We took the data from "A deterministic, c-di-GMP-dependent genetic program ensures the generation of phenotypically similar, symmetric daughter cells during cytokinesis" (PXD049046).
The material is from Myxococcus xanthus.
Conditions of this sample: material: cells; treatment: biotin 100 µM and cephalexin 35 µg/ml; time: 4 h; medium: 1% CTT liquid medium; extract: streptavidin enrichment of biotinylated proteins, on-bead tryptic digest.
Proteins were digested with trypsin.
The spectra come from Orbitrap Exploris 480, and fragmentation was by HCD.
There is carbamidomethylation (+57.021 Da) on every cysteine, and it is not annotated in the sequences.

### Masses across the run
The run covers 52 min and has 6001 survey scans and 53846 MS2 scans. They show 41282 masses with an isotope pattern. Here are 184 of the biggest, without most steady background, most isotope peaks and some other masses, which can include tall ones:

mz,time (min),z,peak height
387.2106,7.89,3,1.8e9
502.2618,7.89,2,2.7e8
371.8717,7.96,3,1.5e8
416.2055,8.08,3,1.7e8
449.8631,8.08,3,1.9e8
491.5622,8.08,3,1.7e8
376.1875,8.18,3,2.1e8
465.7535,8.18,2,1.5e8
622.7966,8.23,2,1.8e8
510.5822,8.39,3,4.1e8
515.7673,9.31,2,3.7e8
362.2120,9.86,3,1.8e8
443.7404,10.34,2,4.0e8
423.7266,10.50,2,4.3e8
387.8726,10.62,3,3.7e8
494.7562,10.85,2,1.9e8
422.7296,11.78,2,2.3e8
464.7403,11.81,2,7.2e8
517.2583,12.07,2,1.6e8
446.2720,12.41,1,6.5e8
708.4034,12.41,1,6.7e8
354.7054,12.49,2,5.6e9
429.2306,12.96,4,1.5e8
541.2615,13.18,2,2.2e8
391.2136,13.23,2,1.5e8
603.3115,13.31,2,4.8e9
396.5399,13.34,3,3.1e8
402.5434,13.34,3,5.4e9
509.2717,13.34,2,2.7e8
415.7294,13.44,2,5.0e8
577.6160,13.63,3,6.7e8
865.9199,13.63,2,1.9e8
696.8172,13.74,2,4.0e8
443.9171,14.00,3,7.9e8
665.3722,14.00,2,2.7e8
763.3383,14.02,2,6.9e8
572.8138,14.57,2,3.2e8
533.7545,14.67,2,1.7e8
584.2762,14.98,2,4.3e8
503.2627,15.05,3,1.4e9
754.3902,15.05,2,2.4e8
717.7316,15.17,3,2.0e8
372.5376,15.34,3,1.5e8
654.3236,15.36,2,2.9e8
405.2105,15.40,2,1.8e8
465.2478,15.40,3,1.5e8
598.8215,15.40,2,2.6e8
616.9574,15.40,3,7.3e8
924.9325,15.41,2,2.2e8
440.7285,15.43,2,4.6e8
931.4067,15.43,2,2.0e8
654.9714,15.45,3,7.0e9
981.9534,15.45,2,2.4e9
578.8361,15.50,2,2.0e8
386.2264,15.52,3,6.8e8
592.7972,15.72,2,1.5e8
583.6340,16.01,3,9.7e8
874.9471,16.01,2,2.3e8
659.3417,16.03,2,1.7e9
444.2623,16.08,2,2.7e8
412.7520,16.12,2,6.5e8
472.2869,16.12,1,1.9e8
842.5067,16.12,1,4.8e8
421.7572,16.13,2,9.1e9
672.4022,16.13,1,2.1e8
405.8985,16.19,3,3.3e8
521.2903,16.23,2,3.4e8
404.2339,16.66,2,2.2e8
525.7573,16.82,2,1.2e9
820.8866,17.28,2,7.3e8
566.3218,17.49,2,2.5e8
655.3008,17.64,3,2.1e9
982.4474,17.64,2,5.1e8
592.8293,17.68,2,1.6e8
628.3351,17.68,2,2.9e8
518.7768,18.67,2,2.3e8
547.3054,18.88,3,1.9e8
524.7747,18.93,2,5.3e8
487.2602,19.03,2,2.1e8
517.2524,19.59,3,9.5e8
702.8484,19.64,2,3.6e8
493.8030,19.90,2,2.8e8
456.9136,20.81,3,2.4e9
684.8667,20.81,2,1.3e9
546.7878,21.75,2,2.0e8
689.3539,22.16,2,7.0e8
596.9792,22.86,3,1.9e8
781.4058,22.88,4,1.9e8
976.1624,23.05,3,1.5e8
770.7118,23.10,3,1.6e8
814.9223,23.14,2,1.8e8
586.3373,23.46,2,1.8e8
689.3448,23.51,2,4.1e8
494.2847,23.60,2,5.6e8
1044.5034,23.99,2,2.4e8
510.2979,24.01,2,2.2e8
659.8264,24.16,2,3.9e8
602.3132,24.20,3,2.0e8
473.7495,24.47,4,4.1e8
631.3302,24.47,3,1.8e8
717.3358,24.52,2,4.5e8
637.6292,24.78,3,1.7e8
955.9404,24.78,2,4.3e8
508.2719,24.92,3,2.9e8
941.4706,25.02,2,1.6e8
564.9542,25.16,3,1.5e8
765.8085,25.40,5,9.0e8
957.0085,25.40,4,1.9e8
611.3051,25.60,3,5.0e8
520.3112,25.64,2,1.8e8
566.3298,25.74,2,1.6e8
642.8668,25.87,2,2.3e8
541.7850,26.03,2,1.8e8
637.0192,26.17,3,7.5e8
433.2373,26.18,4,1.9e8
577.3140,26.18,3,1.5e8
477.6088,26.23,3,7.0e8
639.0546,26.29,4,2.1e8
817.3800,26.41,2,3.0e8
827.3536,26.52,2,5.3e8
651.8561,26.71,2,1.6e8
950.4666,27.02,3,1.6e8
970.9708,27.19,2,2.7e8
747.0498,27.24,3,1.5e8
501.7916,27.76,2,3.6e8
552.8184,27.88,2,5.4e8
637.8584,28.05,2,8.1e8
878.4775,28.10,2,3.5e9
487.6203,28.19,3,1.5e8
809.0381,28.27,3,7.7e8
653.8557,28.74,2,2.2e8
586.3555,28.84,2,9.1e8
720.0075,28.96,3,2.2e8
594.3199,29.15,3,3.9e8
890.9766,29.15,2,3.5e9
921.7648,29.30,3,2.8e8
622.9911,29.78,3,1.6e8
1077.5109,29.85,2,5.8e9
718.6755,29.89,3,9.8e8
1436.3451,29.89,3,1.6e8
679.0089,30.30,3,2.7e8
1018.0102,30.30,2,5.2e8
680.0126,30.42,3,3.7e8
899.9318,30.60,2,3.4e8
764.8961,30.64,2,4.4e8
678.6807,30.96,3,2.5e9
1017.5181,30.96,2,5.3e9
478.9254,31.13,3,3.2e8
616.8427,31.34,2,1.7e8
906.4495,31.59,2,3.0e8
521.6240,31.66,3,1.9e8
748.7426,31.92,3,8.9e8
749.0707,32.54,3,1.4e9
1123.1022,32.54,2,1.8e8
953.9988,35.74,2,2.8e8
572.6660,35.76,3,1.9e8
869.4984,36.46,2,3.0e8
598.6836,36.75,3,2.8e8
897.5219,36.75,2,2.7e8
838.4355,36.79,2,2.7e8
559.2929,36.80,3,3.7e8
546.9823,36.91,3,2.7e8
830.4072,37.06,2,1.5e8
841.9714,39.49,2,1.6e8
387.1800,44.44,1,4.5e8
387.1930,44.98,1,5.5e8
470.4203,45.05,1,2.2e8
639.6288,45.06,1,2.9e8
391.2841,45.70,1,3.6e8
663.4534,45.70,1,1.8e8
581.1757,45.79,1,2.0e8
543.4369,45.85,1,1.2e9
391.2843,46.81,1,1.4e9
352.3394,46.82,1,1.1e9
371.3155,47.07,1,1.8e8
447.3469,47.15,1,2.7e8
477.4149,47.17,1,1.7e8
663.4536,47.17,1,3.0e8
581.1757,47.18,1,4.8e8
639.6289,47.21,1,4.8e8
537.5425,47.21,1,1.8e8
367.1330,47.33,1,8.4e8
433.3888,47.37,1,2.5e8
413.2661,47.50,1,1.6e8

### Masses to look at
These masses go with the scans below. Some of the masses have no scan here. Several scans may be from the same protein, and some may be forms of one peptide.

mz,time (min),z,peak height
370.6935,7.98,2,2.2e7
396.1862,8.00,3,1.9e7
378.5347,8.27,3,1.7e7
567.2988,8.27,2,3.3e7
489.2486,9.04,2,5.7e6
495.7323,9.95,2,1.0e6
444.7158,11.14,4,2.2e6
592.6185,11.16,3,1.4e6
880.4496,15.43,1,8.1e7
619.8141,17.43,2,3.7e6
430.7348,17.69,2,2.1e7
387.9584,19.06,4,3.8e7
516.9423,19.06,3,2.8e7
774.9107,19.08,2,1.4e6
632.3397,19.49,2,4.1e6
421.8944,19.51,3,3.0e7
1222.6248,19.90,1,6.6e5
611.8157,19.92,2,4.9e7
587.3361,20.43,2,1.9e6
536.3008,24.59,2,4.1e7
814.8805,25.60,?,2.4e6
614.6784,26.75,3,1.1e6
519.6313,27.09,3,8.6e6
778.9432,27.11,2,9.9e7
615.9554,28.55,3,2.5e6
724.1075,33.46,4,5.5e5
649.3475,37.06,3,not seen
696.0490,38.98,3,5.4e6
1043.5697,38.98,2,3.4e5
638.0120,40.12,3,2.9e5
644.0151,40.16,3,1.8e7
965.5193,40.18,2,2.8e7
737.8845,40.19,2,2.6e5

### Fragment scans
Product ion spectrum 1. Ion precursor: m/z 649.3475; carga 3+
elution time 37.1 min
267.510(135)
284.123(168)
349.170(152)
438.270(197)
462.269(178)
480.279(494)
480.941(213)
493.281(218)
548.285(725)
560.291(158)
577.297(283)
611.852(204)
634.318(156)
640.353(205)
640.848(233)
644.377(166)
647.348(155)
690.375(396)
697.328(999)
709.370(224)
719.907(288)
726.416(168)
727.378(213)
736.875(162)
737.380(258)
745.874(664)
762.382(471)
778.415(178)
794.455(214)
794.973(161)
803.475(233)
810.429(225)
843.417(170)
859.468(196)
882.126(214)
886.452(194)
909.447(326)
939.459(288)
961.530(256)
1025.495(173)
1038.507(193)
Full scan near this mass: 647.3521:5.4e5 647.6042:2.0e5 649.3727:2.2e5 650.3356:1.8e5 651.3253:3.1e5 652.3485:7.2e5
Assignments:
y4 462.269
y5 577.297
y6 690.375
y7 803.475
y9 961.530
y14++ 745.874
y14-H2O++ 736.875
y14-NH3++ 737.380
b5-H2O 438.270
internal PGE 284.123
Peptide call: ALATVPGEVM(ox)GTLLDVTSR (good)
Source protein: histidine kinase (MXAN_0612, Q1DEP3)
Another precursor seems to contribute: EHLLFSPDVFDVPEFR [z=3] - b4 493.281, y4 548.285, y5 647.348, b6 727.378, y6 762.382, y7 909.447, b8 939.459

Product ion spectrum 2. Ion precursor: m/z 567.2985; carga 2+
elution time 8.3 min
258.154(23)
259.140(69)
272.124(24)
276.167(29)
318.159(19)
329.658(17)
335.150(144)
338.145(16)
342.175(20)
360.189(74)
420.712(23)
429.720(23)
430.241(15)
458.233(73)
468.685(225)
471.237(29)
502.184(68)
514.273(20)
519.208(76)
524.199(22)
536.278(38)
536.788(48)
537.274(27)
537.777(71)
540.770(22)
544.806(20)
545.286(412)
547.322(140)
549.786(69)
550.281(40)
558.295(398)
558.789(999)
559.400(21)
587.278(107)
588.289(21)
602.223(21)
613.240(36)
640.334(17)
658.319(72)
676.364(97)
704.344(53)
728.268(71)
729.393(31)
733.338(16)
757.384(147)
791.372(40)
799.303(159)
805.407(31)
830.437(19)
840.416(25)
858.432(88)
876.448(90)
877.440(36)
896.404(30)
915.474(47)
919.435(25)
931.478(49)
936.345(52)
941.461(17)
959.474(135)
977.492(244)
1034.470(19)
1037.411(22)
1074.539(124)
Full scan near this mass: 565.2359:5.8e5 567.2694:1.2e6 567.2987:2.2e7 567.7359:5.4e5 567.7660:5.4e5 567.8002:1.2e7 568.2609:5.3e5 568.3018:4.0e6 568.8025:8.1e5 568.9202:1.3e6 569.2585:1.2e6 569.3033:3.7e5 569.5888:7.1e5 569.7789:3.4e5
Assignments:
y2 276.167
y5 547.322
y6 676.364
y7 805.407
y8 876.448
y9 977.492
b2 258.154
b4 458.233
b5 587.278
b6 658.319
b6++ 329.658
b7 757.384
b8 858.432
b8++ 429.720
b9 959.474
y2-NH3 259.140
y3-NH3 360.189
b8-H2O 840.416
b8-H2O++ 420.712
b9-H2O 941.461
b9-H2O++ 471.237
a4 430.241
a7 729.393
a8 830.437
prec-H2O++ 558.295
prec-NH3++ 558.789
Peptide call: RTAEEAVTTR (firm)
Source protein: histidine kinase (MXAN_0612, Q1DEP3)
Another precursor seems to contribute: VDGASPQANM(ox)K [z=2] - b3 272.124, y6 704.344, y7 791.372, y9 919.435

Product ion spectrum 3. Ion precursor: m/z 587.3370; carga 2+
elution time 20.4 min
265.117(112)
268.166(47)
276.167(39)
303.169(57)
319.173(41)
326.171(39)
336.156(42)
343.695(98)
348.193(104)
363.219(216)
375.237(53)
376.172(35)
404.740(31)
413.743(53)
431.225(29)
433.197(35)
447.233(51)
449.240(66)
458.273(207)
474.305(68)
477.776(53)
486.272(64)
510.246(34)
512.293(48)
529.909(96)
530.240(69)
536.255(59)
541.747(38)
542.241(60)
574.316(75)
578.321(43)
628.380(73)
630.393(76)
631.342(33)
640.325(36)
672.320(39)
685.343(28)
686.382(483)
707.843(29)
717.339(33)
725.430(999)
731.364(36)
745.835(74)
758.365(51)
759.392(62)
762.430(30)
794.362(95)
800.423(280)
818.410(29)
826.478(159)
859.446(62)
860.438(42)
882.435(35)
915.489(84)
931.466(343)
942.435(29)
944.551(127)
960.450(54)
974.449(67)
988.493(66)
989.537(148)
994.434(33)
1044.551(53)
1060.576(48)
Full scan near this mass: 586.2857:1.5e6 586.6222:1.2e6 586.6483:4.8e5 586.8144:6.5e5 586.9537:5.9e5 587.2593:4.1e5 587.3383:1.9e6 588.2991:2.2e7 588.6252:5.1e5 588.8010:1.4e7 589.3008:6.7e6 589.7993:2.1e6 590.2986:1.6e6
Assignments:
y4 458.273
y6 628.380
y7 725.430
y7++ 363.219
y8 826.478
y8++ 413.743
y9 989.537
y10 1060.576
b3 348.193
b4 449.240
y8-H2O++ 404.740
y9-H2O++ 486.272
b4-H2O 431.225
internal PGI 268.166
internal AYT 336.156
Peptide call: LAYTPGIPVSR (firm)
Source protein: histidine kinase (MXAN_0612, Q1DEP3)

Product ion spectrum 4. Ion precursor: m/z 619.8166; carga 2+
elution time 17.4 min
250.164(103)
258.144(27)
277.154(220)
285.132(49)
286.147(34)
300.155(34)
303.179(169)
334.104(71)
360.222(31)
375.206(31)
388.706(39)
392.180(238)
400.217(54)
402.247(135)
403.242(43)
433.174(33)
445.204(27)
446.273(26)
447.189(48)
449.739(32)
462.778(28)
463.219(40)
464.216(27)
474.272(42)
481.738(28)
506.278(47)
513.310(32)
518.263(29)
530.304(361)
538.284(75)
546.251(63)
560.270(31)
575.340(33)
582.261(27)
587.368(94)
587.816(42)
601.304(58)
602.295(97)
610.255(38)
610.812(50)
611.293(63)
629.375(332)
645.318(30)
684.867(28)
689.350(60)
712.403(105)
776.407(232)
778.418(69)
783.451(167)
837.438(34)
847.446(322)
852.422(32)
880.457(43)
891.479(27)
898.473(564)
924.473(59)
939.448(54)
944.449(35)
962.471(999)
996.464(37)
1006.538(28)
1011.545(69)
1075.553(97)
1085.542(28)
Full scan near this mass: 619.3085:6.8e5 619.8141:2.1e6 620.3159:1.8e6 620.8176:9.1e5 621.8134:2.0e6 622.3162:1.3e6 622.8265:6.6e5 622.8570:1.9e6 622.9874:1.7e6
Assignments:
y2 303.179
y3 402.247
y4 530.304
y5 629.375
y6 776.407
y6++ 388.706
y7 847.446
y8 962.471
y8++ 481.738
y9 1075.553
y9++ 538.284
b2 277.154
b3 392.180
b4 463.219
b5 610.255
y2-NH3 286.147
y7-CH4SO 783.451
y8-CH4SO 898.473
y8-H2O 944.449
y8-CH4SO++ 449.739
b4-H2O 445.204
b5-CH4SO 546.251
a5 582.261
prec-CH4SO++ 587.816
prec-H2O++ 610.812
prec-NH3++ 611.293
internal LDA 300.155
internal DAM(ox) 334.104
internal DAM(ox)V 433.174
internal LDAM(ox) 447.189
Peptide call: YLDAM(ox)VQVQR (good)
Source protein: histidine kinase (MXAN_0612, Q1DEP3)

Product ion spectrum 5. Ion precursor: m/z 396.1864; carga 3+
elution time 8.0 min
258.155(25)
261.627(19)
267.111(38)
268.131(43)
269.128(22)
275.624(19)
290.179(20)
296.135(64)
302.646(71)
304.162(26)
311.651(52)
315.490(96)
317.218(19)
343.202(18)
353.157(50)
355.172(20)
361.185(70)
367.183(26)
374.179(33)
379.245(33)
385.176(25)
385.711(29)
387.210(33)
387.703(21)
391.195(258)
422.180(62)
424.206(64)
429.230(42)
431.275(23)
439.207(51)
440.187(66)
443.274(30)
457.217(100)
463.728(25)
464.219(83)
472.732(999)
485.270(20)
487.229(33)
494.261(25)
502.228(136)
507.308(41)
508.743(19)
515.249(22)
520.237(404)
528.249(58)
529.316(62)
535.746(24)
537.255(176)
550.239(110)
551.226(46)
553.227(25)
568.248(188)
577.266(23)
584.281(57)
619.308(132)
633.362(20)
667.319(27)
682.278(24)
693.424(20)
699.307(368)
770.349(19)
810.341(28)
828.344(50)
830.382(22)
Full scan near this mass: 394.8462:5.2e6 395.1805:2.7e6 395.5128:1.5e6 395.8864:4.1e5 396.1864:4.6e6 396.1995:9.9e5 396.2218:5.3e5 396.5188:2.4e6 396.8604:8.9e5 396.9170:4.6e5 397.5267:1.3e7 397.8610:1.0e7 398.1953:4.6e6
Assignments:
y2 304.162
y3 391.195
y4 520.237
y5 619.308
b3 296.135
b4 353.157
b5 440.187
b6 568.248
b7 667.319
y4-H2O 502.228
y9-H2O++ 472.732
b5-H2O 422.180
b6-H2O 550.239
b6-NH3 551.226
b6-H2O++ 275.624
Peptide call: SHAGSQVESER (firm)
Source protein: histidine kinase (MXAN_0612, Q1DEP3)

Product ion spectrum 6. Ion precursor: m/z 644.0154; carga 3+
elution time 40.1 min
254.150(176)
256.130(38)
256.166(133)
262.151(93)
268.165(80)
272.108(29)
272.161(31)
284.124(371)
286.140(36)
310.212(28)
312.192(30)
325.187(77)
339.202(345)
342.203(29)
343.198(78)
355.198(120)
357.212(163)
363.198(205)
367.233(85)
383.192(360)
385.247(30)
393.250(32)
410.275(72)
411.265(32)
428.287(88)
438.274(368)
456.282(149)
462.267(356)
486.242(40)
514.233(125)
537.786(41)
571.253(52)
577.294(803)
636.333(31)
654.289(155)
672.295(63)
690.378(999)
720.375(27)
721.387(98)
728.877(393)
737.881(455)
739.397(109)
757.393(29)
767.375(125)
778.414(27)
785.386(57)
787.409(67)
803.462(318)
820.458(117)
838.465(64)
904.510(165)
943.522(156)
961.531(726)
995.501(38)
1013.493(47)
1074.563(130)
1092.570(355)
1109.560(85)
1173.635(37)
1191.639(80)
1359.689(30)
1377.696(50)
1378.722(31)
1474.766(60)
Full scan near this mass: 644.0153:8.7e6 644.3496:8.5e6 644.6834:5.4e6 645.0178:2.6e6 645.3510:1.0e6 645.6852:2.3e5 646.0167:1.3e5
Compared with scan 1, this peptide measures about 16.00 Da lighter. The peaks in common include scan 1's y4, y5, y6, y7 and y9. Shifted by that mass, divided by the ion's charge: that scan's y14++ to 737.881.
Assignments:
y2 262.151
y3 363.198
y4 462.267
y5 577.294
y6 690.378
y7 803.462
y8 904.510
y9 961.531
y10 1092.570
y11 1191.639
y13 1377.696
y14 1474.766
y14++ 737.881
y15++ 787.409
b3 256.166
b4 357.212
b5 456.282
b8 739.397
b9 838.465
y9-H2O 943.522
y10-H2O 1074.563
y10-H2O++ 537.786
y11-H2O 1173.635
y13-H2O 1359.689
y14-H2O++ 728.877
y15-H2O++ 778.414
b4-H2O 339.202
b5-H2O 438.274
b8-H2O 721.387
b9-H2O 820.458
b12-H2O 1109.560
a5 428.287
internal VPG 254.150
internal ATV 272.161
internal PGE 284.124
internal GEV 286.140
internal LLD 342.203
internal TVPG 355.198
internal VPGE 383.192
internal LATV 385.247
internal PGEVM 514.233
internal PGEVMG 571.253
Peptide call: ALATVPGEVMGTLLDVTSR (firm)
Source protein: histidine kinase (MXAN_0612, Q1DEP3)

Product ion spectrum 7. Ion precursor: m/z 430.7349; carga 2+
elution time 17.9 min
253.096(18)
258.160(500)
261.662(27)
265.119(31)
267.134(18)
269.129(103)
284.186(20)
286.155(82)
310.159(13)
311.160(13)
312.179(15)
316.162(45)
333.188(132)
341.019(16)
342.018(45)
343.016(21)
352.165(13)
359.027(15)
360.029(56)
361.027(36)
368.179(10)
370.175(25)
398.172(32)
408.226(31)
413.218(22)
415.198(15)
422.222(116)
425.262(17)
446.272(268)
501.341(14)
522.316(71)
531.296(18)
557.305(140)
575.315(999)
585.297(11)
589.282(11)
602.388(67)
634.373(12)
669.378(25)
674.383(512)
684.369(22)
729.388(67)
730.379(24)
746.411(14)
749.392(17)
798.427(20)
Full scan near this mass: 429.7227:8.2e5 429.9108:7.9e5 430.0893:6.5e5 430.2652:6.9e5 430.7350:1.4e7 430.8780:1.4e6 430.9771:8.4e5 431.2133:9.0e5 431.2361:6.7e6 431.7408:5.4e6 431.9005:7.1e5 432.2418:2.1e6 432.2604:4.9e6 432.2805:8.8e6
Assignments:
y3 333.188
y4 446.272
y5 575.315
y6 674.383
b2 286.155
b3 415.198
y3-NH3 316.162
y5-H2O 557.305
a2 258.160
prec-NH3++ 422.222
Peptide call: WVELSAR (firm)
Source protein: histidine kinase (MXAN_0612, Q1DEP3)
Another precursor seems to contribute: AGSNYEFPIHR [z=3] - y2 312.179, y3 425.262, y4 522.316, y5 669.378, y6 798.427

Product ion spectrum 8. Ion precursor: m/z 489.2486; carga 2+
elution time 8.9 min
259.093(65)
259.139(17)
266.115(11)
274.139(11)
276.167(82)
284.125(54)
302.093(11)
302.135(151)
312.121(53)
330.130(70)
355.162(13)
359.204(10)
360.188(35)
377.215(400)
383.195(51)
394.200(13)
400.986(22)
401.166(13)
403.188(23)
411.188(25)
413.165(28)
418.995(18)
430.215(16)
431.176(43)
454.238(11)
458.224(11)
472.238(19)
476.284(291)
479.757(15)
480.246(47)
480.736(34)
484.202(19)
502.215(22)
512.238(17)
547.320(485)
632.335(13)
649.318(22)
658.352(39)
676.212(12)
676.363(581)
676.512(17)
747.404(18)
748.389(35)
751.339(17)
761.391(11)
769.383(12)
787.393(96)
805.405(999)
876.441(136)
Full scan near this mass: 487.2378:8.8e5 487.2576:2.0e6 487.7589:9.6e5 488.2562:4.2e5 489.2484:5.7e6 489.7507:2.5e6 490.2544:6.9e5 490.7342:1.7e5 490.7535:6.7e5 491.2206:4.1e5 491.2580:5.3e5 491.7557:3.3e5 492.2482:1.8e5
Compared with scan 2, this peptide measures about 156.10 Da lighter. Recurring here: that scan's y2, y5, y6, y7 and y8. Shifted by that mass: that scan's b4 to 302.135 (b3 here), b5 to 431.176 (b4 here), b6 to 502.215 (b5 here).
Assignments:
y2 276.167
y3 377.215
y4 476.284
y5 547.320
y6 676.363
y7 805.405
y8 876.441
b3 302.135
b4 431.176
b5 502.215
y2-NH3 259.139
y3-H2O 359.204
y3-NH3 360.188
y6-H2O 658.352
y7-H2O 787.393
y7-H2O++ 394.200
y8-NH3++ 430.215
b3-H2O 284.125
b4-H2O 413.165
b5-H2O 484.202
a3 274.139
prec-H2O++ 480.246
prec-NH3++ 480.736
internal EE 259.093
internal AEE-H2O 312.121
internal AEE 330.130
internal AEEA 401.166
Peptide call: TAEEAVTTR (firm)
Source protein: histidine kinase (MXAN_0612, Q1DEP3)

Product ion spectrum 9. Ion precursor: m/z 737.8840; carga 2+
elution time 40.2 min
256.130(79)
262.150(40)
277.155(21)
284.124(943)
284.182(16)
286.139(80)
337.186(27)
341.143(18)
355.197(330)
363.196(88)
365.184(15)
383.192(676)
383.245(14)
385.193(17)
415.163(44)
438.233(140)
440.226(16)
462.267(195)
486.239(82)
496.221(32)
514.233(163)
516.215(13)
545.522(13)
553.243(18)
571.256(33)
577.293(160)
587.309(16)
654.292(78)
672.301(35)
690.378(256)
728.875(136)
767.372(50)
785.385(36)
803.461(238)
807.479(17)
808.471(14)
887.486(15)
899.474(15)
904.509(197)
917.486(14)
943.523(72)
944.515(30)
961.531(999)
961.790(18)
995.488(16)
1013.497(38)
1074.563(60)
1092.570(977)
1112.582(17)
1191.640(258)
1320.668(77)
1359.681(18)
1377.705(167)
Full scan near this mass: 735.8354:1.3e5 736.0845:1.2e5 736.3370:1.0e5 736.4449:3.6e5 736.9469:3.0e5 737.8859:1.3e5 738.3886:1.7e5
Compared with scan 6, this peptide measures about 455.27 Da lighter. Recurring here: that scan's y5, y6, y7, y8, y9, y10, y11 and y13. Moved by the same mass: scan 6's b8 to 284.124 (b3 here), b9 to 383.192 (b4 here).
Assignments:
y2 262.150
y3 363.196
y4 462.267
y5 577.293
y6 690.378
y7 803.461
y8 904.509
y9 961.531
y10 1092.570
y11 1191.640
y13 1377.705
b3 284.124
b4 383.192
b5 514.233
b6 571.256
b7 672.301
b8 785.385
b10 1013.497
y8-NH3 887.486
y9-H2O 943.523
y10-H2O 1074.563
y13-H2O 1359.681
b4-H2O 365.184
b5-H2O 496.221
b6-H2O 553.243
b7-H2O 654.292
b8-H2O 767.372
b10-H2O 995.488
a3 256.130
a4 355.197
a5 486.239
prec-H2O++ 728.875
internal GEV 286.139
Peptide call: PGEVMGTLLDVTSR (firm)
Source protein: histidine kinase (MXAN_0612, Q1DEP3)

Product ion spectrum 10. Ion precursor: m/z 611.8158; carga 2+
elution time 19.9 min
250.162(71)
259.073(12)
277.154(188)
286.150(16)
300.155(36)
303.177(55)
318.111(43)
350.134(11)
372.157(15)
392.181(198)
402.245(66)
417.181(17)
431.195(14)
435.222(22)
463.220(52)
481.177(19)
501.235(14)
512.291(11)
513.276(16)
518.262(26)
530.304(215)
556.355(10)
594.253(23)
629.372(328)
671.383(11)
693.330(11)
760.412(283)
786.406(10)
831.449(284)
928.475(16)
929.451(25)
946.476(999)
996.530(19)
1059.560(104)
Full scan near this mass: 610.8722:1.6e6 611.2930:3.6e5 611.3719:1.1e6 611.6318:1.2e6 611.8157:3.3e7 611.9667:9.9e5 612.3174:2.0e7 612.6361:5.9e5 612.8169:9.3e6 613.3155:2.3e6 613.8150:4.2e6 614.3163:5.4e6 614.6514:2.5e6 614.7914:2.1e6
Relative to scan 4, the neutral mass is about 16.00 Da lighter. The peaks in common include scan 4's b2, b3, b4, y2, y3, y4 and y5. Moved by the same mass: scan 4's b5 to 594.253, y6 to 760.412, y7 to 831.449, y8 to 946.476, y9 to 1059.560.
Assignments:
y2 303.177
y3 402.245
y4 530.304
y5 629.372
y6 760.412
y7 831.449
y8 946.476
y9 1059.560
b2 277.154
b3 392.181
b4 463.220
b5 594.253
b6 693.330
y2-NH3 286.150
y4-H2O 512.291
y4-NH3 513.276
y8-NH3 929.451
a4 435.222
internal LDA 300.155
internal DAM 318.111
internal DAMV 417.181
internal LDAM 431.195
Peptide call: YLDAMVQVQR (firm)
Source protein: histidine kinase (MXAN_0612, Q1DEP3)

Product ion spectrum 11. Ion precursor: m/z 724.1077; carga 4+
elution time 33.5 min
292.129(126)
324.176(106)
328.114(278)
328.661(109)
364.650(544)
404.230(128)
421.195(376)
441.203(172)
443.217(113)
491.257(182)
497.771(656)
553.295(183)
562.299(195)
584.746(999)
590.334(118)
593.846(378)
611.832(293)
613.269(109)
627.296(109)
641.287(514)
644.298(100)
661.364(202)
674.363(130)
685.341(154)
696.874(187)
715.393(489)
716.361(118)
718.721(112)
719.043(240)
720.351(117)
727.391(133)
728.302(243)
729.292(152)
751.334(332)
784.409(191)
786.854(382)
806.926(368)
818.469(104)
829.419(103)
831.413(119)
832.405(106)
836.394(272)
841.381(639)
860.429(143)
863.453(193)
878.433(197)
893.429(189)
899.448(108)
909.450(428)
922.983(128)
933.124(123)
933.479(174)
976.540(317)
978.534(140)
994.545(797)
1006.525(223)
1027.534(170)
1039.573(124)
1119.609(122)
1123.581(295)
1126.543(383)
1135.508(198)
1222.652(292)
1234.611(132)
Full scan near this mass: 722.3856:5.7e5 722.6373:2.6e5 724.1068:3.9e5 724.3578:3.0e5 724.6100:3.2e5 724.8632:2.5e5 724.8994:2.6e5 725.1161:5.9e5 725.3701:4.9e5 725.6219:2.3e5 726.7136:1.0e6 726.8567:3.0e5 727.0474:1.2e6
Assignments:
y4 404.230
y5 491.257
y6 590.334
y7 727.391
y8 784.409
y10 994.545
y10++ 497.771
y11 1123.581
y11++ 562.299
y12 1222.652
y12++ 611.832
y13++ 661.364
y14++ 696.874
y16++ 806.926
y17++ 863.453
b5 613.269
b6 728.302
b6++ 364.650
b7 841.381
b7++ 421.195
b10++ 584.746
b11++ 641.287
b13++ 751.334
b14++ 786.854
b15++ 836.394
y10-H2O 976.540
y11-H2O++ 553.295
internal YGA 292.129
internal PDD 328.114
Peptide call: RMMGHDLPDDLYGAVVEPLGHVSAASR (firm)
Source protein: histidine kinase (MXAN_0612, Q1DEP3)

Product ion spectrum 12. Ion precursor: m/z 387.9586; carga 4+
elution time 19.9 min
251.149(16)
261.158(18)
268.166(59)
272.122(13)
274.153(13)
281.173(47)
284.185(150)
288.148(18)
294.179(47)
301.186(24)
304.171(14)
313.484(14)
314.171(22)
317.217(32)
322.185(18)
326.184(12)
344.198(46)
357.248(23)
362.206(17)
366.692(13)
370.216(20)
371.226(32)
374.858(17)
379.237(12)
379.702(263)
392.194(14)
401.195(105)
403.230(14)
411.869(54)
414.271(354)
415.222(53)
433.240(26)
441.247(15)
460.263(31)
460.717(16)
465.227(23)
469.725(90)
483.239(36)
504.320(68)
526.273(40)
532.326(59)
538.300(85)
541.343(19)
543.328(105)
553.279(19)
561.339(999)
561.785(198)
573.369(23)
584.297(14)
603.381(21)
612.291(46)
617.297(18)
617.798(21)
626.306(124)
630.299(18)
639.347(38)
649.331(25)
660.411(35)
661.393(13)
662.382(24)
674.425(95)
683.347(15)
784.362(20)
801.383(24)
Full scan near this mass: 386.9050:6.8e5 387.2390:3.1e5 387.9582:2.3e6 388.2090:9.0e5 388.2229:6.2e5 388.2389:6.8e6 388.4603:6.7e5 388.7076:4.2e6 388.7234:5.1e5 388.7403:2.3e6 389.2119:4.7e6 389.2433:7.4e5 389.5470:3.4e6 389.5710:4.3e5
Assignments:
y3 460.263
y4++ 288.148
y6 801.383
y6++ 401.195
y7++ 469.725
y7+++ 313.484
y9++ 561.785
y9+++ 374.858
y10++ 626.306
y6-NH3 784.362
y6-H2O++ 392.194
y7-H2O++ 460.717
y10-H2O++ 617.297
y10-NH3++ 617.798
Peptide call: ALLEAIHPEDRER (firm)
Source protein: histidine kinase (MXAN_0612, Q1DEP3)
Another precursor seems to contribute: GDVFPLK [z=2] - b3 272.122, y3 357.248, y4 504.320, y5 603.381

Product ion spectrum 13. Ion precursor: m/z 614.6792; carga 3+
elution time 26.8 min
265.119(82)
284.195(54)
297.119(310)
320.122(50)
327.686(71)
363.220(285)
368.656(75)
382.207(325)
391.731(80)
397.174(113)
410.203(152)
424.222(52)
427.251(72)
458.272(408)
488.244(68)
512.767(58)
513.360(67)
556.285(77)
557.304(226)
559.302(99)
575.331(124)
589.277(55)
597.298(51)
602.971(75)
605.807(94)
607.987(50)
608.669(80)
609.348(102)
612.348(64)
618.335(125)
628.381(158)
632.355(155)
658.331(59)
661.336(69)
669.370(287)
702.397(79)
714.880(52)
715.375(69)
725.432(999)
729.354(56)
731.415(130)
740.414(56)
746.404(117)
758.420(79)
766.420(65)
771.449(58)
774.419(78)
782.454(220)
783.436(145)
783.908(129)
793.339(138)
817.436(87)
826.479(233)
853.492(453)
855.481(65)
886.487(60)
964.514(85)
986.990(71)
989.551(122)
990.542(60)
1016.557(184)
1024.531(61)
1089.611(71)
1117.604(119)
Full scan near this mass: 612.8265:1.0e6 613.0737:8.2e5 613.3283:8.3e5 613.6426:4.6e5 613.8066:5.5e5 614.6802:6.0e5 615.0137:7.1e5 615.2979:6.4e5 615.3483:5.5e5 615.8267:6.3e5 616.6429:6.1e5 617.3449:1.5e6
Relative to scan 3, the neutral mass is about 668.36 Da heavier. Shared peaks include scan 3's y4, y6, y7, y7++, y8 and y9. Moved by the same mass: that scan's b3 to 1016.557 (b9 here), b4 to 1117.604 (b10 here).
Assignments:
y4 458.272
y6 628.381
y7 725.432
y7++ 363.220
y8 826.479
y9 989.551
b5 556.285
b6 669.370
b7 782.454
b7++ 391.731
b8 853.492
b8++ 427.251
b9 1016.557
b10 1117.604
b10++ 559.302
a10 1089.611
internal YT 265.119
Peptide call: ERAQALLAYTPGIPVSR (firm)
Source protein: histidine kinase (MXAN_0612, Q1DEP3)

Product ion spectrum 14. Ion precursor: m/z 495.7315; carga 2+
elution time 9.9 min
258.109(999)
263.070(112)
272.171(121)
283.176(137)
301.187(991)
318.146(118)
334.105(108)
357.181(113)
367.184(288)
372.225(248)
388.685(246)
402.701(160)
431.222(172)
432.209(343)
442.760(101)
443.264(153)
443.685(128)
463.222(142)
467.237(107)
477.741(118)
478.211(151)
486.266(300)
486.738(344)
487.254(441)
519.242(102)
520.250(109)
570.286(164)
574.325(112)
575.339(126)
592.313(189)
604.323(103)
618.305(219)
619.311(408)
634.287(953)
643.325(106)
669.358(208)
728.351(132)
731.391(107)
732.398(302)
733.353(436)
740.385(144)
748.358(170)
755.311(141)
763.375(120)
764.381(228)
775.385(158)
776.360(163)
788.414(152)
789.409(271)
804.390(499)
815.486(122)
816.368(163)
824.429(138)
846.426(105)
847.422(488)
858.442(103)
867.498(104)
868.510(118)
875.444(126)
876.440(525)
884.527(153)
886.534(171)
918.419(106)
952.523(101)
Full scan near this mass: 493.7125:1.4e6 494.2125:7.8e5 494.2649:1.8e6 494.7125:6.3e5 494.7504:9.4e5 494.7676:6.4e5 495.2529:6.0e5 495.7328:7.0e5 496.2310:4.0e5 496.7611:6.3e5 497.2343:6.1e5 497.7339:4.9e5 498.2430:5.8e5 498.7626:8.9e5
Assignments:
y3 301.187
y4 372.225
y5 487.254
y6 634.287
y7 733.353
y7++ 367.184
y8 804.390
y8++ 402.701
y9 875.444
b3 258.109
b4 357.181
y3-H2O 283.176
y6-CH4SO 570.286
y7-CH4SO 669.358
internal M(ox)DA 334.105
Peptide call: DAAVM(ox)DAPGK (firm)
Source protein: histidine kinase (MXAN_0612, Q1DEP3)

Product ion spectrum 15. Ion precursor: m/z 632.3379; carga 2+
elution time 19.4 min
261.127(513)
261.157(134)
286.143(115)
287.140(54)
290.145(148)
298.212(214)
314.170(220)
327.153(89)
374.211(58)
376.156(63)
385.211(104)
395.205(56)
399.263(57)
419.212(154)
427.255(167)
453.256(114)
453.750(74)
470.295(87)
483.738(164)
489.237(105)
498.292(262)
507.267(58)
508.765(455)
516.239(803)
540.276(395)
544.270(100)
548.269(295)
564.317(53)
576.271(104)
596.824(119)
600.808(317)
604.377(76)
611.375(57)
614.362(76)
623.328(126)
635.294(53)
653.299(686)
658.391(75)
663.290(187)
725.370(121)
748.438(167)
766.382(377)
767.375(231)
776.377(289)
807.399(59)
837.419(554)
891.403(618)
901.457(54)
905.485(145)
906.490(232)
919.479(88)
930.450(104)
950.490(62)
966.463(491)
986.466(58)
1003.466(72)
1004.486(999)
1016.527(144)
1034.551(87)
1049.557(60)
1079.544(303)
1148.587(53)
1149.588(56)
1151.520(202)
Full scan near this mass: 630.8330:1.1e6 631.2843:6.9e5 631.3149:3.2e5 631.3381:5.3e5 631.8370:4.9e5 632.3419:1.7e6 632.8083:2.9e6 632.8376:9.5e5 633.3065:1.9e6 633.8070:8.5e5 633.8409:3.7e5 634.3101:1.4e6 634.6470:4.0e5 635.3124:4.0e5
Relative to scan 12, this peptide measures about 285.14 Da lighter. Shifted by that mass, divided by the ion's charge: scan 12's y6 to 516.239 (y4 here), y7++ to 327.153 (y5++ here), y9++ to 419.212 (y7++ here), y10++ to 483.738 (y8++ here).
Assignments:
y2 290.145
y4 516.239
y5 653.299
y5++ 327.153
y6 766.382
y7 837.419
y7++ 419.212
y8 966.463
y8++ 483.738
y9 1079.544
y9++ 540.276
y10++ 596.824
b3 298.212
b4 427.255
b5 498.292
b6 611.375
b7 748.438
y5-H2O 635.294
a5 470.295
prec-H2O++ 623.328
internal LEA 314.170
Peptide call: ALLEAIHPEDR (firm)
Source protein: histidine kinase (MXAN_0612, Q1DEP3)
Another precursor seems to contribute: IM(ox)IDLDGTENK [z=2] - b2 261.127, y2 261.157, b3 374.211, b4 489.237, y5 548.269, y6 663.290, y7 776.377, y8 891.403, y9 1004.486, y10 1151.520

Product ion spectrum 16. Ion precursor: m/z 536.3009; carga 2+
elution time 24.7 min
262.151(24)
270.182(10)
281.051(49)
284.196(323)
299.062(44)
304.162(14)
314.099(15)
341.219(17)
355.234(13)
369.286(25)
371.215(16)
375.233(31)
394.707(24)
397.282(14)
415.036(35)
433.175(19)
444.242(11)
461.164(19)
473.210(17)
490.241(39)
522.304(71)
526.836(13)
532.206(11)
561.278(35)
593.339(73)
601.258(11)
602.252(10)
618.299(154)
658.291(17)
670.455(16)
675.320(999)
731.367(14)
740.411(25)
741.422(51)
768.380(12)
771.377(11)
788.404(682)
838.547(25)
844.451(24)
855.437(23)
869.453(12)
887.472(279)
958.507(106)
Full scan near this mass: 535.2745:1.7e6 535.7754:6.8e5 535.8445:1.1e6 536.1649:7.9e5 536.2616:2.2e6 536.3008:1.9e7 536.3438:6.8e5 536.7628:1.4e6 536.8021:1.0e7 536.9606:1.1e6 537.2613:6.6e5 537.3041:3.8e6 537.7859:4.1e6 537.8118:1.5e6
Assignments:
y2 304.162
y3 490.241
y4 561.278
y5 618.299
y6 675.320
y7 788.404
y7++ 394.707
y8 887.472
y8++ 444.242
y9 958.507
b3 284.196
b4 397.282
y3-NH3 473.210
y6-NH3 658.291
y7-NH3 771.377
a4 369.286
internal VLG 270.182
internal AVLG 341.219
Peptide call: LAVLGGAWER (firm)
Source protein: histidine kinase (MXAN_0612, Q1DEP3)
Another precursor seems to contribute: ESDFAFLSR [z=2] - y2 262.151, y3 375.233, y4 522.304, y5 593.339, y6 740.411, y7 855.437

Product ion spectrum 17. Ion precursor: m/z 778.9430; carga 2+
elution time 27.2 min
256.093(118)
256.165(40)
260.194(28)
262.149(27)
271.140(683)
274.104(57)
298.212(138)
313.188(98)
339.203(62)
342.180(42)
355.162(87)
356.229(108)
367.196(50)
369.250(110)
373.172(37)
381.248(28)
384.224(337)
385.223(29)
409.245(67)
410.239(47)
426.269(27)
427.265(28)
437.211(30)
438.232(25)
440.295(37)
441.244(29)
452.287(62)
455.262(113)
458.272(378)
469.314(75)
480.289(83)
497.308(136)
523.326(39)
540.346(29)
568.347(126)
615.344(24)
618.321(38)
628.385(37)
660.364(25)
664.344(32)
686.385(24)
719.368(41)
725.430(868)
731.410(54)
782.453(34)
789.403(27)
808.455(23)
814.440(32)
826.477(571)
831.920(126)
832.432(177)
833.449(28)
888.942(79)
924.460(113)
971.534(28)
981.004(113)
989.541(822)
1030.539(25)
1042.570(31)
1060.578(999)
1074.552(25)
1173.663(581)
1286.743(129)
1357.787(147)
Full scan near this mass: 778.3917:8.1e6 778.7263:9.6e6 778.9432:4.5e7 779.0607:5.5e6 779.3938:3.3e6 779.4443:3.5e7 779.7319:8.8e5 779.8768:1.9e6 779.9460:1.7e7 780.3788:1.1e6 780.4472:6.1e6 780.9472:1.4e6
Against scan 13, this peptide measures about 285.14 Da lighter. Recurring here: that scan's y4, y7, y8 and y9. Moved by the same mass: that scan's b5 to 271.140 (b3 here), b6 to 384.224 (b4 here), b7 to 497.308 (b5 here), b8 to 568.347 (b6 here), b9 to 731.410 (b7 here).
Assignments:
y2 262.149
y4 458.272
y7 725.430
y8 826.477
y9 989.541
y10 1060.578
y11 1173.663
y12 1286.743
y13 1357.787
b3 271.140
b4 384.224
b5 497.308
b6 568.347
b7 731.410
y4-NH3 441.244
y9-H2O 971.534
y10-H2O 1042.570
b4-NH3 367.196
b8-H2O 814.440
a4 356.229
a5 469.314
internal ALL 298.212
internal QAL 313.188
internal ALLA 369.250
internal QALL 426.269
Peptide call: AQALLAYTPGIPVSR (firm)
Source protein: histidine kinase (MXAN_0612, Q1DEP3)

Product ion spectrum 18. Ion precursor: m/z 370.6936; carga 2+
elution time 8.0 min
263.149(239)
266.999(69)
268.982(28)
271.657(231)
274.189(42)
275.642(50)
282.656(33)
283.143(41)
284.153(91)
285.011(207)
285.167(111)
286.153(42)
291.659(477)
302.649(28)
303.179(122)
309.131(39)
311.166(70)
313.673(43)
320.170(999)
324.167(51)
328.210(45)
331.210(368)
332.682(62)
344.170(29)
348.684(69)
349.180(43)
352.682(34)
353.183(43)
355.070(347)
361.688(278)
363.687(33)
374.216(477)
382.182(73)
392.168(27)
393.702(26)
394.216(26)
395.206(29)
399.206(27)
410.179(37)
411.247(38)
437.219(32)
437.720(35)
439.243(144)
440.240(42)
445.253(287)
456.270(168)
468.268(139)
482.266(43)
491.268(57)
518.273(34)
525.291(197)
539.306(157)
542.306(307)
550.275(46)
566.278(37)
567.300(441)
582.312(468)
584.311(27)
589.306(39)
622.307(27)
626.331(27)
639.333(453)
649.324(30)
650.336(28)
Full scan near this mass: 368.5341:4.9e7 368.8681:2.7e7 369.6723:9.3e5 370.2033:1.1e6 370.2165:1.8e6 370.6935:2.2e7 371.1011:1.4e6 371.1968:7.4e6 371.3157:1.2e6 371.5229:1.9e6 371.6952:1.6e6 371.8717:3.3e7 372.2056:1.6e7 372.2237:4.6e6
Assignments:
y2 274.189
y3 331.210
y4 468.268
y5 525.291
y5++ 263.149
y6 582.312
y6++ 291.659
y7 639.333
y7++ 320.170
b5 410.179
y6-NH3++ 283.143
y7-NH3 622.307
b5-H2O 392.168
a5 382.182
prec-H2O++ 361.688
internal GGGH 309.131
Peptide call: TGGGHGVR (firm)
Source protein: histidine kinase (MXAN_0612, Q1DEP3)

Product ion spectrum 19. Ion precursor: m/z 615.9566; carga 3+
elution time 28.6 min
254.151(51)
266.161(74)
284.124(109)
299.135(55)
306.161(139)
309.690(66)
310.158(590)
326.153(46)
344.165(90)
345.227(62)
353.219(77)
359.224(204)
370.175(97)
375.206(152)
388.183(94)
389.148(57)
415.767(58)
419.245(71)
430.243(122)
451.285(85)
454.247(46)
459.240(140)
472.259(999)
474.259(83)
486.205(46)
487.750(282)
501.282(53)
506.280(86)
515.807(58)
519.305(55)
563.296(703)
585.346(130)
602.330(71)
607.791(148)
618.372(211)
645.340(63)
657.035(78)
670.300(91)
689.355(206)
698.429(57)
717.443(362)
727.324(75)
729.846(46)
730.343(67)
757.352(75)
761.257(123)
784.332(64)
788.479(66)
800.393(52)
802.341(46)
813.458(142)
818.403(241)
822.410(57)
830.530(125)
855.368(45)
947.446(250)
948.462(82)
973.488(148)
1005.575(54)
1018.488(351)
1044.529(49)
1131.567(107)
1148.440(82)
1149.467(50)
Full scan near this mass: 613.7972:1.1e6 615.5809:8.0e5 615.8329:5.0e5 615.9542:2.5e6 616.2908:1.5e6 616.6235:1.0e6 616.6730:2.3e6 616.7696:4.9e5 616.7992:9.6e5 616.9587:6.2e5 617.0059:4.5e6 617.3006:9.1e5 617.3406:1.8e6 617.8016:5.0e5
Assignments:
y3 375.206
y4 472.259
y5 585.346
y6 698.429
y7 813.458
y8 973.488
y9 1044.529
y13++ 729.846
b5 388.183
b9 802.341
b12 1148.440
y4-H2O 454.247
b4-H2O 299.135
b5-H2O 370.175
b9-H2O 784.332
b10-H2O 855.368
internal PAD 284.124
internal PPM 326.153
internal CDL 389.148
internal PADMA 486.205
y13++ isotope 730.343
Peptide call: ASGTAPADMACDLLPPMK (good)
Source protein: histidine kinase (MXAN_0612, Q1DEP3)
Another precursor seems to contribute: KHPGVVVIAEESTAWPK [z=3] - b2 266.161, y3 430.243, y4 501.282, b5 519.305, y5 602.330, b6 618.372, b7 717.443, y7 818.403, b8 830.530, y8 947.446, y9 1018.488, y10 1131.567

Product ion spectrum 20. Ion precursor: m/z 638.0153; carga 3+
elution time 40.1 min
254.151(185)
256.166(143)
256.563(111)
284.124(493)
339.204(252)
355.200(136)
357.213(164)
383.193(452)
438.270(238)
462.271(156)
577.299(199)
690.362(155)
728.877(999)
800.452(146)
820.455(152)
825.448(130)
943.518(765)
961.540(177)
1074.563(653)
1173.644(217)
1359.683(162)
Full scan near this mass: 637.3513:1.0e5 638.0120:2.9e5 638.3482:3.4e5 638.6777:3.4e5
Relative to scan 6, this peptide measures about 18.00 Da lighter. The peaks in common include that scan's b3, b4, y4 and y5. Shifted by that mass, divided by the ion's charge: scan 6's y9 to 943.518, y10 to 1074.563, y11 to 1173.644, y13 to 1359.683, y14++ to 728.877.
Assignments:
y4 462.271
y5 577.299
y9 943.518
y10 1074.563
y11 1173.644
y13 1359.683
y14++ 728.877
b3 256.166
b4 357.213
b4-H2O 339.204
b5-H2O 438.270
b9-H2O 820.455
internal VPG 254.151
internal PGE 284.124
internal TVPG 355.200
internal VPGE 383.193
Peptide call: ALATVPGEVMGT(-h2o)LLDVTSR (fair)
Source protein: histidine kinase (MXAN_0612, Q1DEP3), if the peptide is right

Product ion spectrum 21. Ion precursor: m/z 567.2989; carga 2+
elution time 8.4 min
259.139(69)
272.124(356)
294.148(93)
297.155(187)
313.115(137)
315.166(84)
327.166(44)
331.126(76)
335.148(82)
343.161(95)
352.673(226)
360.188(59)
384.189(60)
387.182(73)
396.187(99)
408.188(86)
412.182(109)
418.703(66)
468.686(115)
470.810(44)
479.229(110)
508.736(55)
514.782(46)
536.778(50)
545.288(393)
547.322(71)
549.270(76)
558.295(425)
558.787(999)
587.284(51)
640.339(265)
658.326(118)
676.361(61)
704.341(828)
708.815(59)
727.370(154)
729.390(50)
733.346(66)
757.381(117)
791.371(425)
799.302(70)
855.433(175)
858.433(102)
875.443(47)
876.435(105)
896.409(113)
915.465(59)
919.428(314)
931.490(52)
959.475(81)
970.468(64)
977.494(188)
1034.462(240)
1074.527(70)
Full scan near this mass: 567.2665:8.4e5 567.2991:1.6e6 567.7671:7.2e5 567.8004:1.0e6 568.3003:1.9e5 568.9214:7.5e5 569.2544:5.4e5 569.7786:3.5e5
Same precursor as scan 2 and at about the same time. Recurring here: scan 2's b6, b7, b8, b9, y5, y6, y8 and y9.
Assignments:
y5 547.322
y6 676.361
y8 876.435
y9 977.494
b5 587.284
b5++ 294.148
b6 658.326
b7 757.381
b8 858.433
b9 959.475
y2-NH3 259.139
y3-NH3 360.188
a7 729.390
a9 931.490
prec-H2O++ 558.295
prec-NH3++ 558.787
Peptide call: RTAEEAVTTR (firm)
Source protein: histidine kinase (MXAN_0612, Q1DEP3)
Another precursor seems to contribute: VDGASPQANM(ox)K [z=2] - b3 272.124, b4 343.161, y4 479.229, y6 704.341, y7 791.371, y9 919.428, y10 1034.462

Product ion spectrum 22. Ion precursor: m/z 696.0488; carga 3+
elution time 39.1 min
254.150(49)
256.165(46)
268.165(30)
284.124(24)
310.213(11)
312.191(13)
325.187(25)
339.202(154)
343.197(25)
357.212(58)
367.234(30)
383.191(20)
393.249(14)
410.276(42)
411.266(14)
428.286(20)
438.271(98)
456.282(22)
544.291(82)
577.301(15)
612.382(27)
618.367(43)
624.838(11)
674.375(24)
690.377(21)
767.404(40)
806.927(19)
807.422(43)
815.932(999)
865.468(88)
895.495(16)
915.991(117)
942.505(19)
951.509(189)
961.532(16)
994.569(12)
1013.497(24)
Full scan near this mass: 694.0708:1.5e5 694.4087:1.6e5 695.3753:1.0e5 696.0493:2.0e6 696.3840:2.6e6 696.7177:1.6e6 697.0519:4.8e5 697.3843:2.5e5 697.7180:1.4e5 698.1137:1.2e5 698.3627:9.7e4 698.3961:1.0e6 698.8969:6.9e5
Compared with scan 6, the neutral mass is about 156.10 Da heavier. Recurring here: scan 6's b3, b4 and b5. Moved by the same mass, divided by the ion's charge: that scan's y4 to 618.367 (y5 here), y14++ to 815.932 (y15++ here), y15++ to 865.468 (y16++ here).
Assignments:
y5 618.367
y11++ 624.838
y12++ 674.375
y14++ 767.404
y15++ 815.932
y16++ 865.468
y17++ 915.991
y18++ 951.509
b3 256.165
b4 357.212
b5 456.282
y15-H2O++ 806.927
y15-NH3++ 807.422
y18-H2O++ 942.505
b4-H2O 339.202
b5-H2O 438.271
a5 428.286
prec-NH3+++ 690.377
internal VPG 254.150
internal PGE 284.124
internal VPGE 383.191
Peptide call: ALATVPGEVMGTLLDVTSRR (good)
Source protein: histidine kinase (MXAN_0612, Q1DEP3)

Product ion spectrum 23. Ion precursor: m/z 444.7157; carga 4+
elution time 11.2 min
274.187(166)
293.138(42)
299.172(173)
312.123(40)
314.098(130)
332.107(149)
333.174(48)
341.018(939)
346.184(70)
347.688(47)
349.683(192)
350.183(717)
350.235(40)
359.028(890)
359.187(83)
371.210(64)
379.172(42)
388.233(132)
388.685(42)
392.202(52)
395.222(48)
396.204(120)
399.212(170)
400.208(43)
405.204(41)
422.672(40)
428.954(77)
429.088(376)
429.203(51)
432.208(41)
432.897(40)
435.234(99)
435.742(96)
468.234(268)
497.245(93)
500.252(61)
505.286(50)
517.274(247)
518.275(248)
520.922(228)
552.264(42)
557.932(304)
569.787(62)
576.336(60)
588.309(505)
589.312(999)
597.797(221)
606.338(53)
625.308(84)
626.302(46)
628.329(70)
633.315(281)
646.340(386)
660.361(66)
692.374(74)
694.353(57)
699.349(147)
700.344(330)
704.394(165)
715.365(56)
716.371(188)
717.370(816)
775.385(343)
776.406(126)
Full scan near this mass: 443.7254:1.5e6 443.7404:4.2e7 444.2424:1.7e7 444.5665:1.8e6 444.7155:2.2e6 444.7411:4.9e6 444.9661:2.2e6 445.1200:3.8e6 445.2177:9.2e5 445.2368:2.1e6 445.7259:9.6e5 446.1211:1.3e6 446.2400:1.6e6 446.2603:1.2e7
Assignments:
y5++ 347.688
y10++ 597.797
y11++ 633.315
y12+++ 468.234
y13+++ 497.245
y14+++ 520.922
Peptide call: SQASHAGSQVESERFR (good)
Source protein: histidine kinase (MXAN_0612, Q1DEP3)
Another precursor seems to contribute: GLQAENVR [z=2] - y2 274.187, b3 299.172, y3 388.233, y4 517.274, y5 588.309, y6 716.371

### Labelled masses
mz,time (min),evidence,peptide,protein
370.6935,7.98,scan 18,TGGGHGVR,histidine kinase (Q1DEP3)
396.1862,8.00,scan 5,SHAGSQVESER,histidine kinase (Q1DEP3)
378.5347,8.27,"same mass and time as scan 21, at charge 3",RTAEEAVTTR,histidine kinase (Q1DEP3)
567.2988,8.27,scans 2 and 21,RTAEEAVTTR,histidine kinase (Q1DEP3)
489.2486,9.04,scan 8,TAEEAVTTR,histidine kinase (Q1DEP3)
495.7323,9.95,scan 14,DAAVM(ox)DAPGK,histidine kinase (Q1DEP3)
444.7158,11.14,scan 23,SQASHAGSQVESERFR,histidine kinase (Q1DEP3)
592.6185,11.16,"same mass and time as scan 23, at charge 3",SQASHAGSQVESERFR,histidine kinase (Q1DEP3)
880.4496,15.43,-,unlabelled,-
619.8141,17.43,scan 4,YLDAM(ox)VQVQR,histidine kinase (Q1DEP3)
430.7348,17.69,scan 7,WVELSAR,histidine kinase (Q1DEP3)
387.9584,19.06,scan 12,ALLEAIHPEDRER,histidine kinase (Q1DEP3)
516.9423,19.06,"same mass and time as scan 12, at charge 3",ALLEAIHPEDRER,histidine kinase (Q1DEP3)
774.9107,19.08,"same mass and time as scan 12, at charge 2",ALLEAIHPEDRER,histidine kinase (Q1DEP3)
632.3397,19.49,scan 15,ALLEAIHPEDR,histidine kinase (Q1DEP3)
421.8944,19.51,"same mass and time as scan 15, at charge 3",ALLEAIHPEDR,histidine kinase (Q1DEP3)
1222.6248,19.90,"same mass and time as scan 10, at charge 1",YLDAMVQVQR,histidine kinase (Q1DEP3)
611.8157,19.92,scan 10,YLDAMVQVQR,histidine kinase (Q1DEP3)
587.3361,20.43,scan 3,LAYTPGIPVSR,histidine kinase (Q1DEP3)
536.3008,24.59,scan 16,LAVLGGAWER,histidine kinase (Q1DEP3)
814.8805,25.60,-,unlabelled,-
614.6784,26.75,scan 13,ERAQALLAYTPGIPVSR,histidine kinase (Q1DEP3)
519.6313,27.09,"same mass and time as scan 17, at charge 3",AQALLAYTPGIPVSR,histidine kinase (Q1DEP3)
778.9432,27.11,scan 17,AQALLAYTPGIPVSR,histidine kinase (Q1DEP3)
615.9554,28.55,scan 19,ASGTAPADMACDLLPPMK,histidine kinase (Q1DEP3)
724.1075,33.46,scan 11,RMMGHDLPDDLYGAVVEPLGHVSAASR,histidine kinase (Q1DEP3)
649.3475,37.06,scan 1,ALATVPGEVM(ox)GTLLDVTSR,histidine kinase (Q1DEP3)
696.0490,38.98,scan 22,ALATVPGEVMGTLLDVTSRR,histidine kinase (Q1DEP3)
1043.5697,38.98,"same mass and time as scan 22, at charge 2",ALATVPGEVMGTLLDVTSRR,histidine kinase (Q1DEP3)
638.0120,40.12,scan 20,ALATVPGEVMGT(-h2o)LLDVTSR (uncertain),"histidine kinase (Q1DEP3), if the peptide is right"
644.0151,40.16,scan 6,ALATVPGEVMGTLLDVTSR,histidine kinase (Q1DEP3)
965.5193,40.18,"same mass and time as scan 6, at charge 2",ALATVPGEVMGTLLDVTSR,histidine kinase (Q1DEP3)
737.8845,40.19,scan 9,PGEVMGTLLDVTSR,histidine kinase (Q1DEP3)

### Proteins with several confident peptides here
- Scans 1, 2, 3, 4, 5, 6, 7, 8, 9, 10, 11, 12, 13, 14, 15, 16, 17, 18, 19, 21, 22 and 23: 19 peptides of histidine kinase (MXAN_0612, Q1DEP3). These scans cover residues 7-50, 69-78, 91-118, 125-168 and 171-207 of its 723 residues. Scan 20 may belong here too.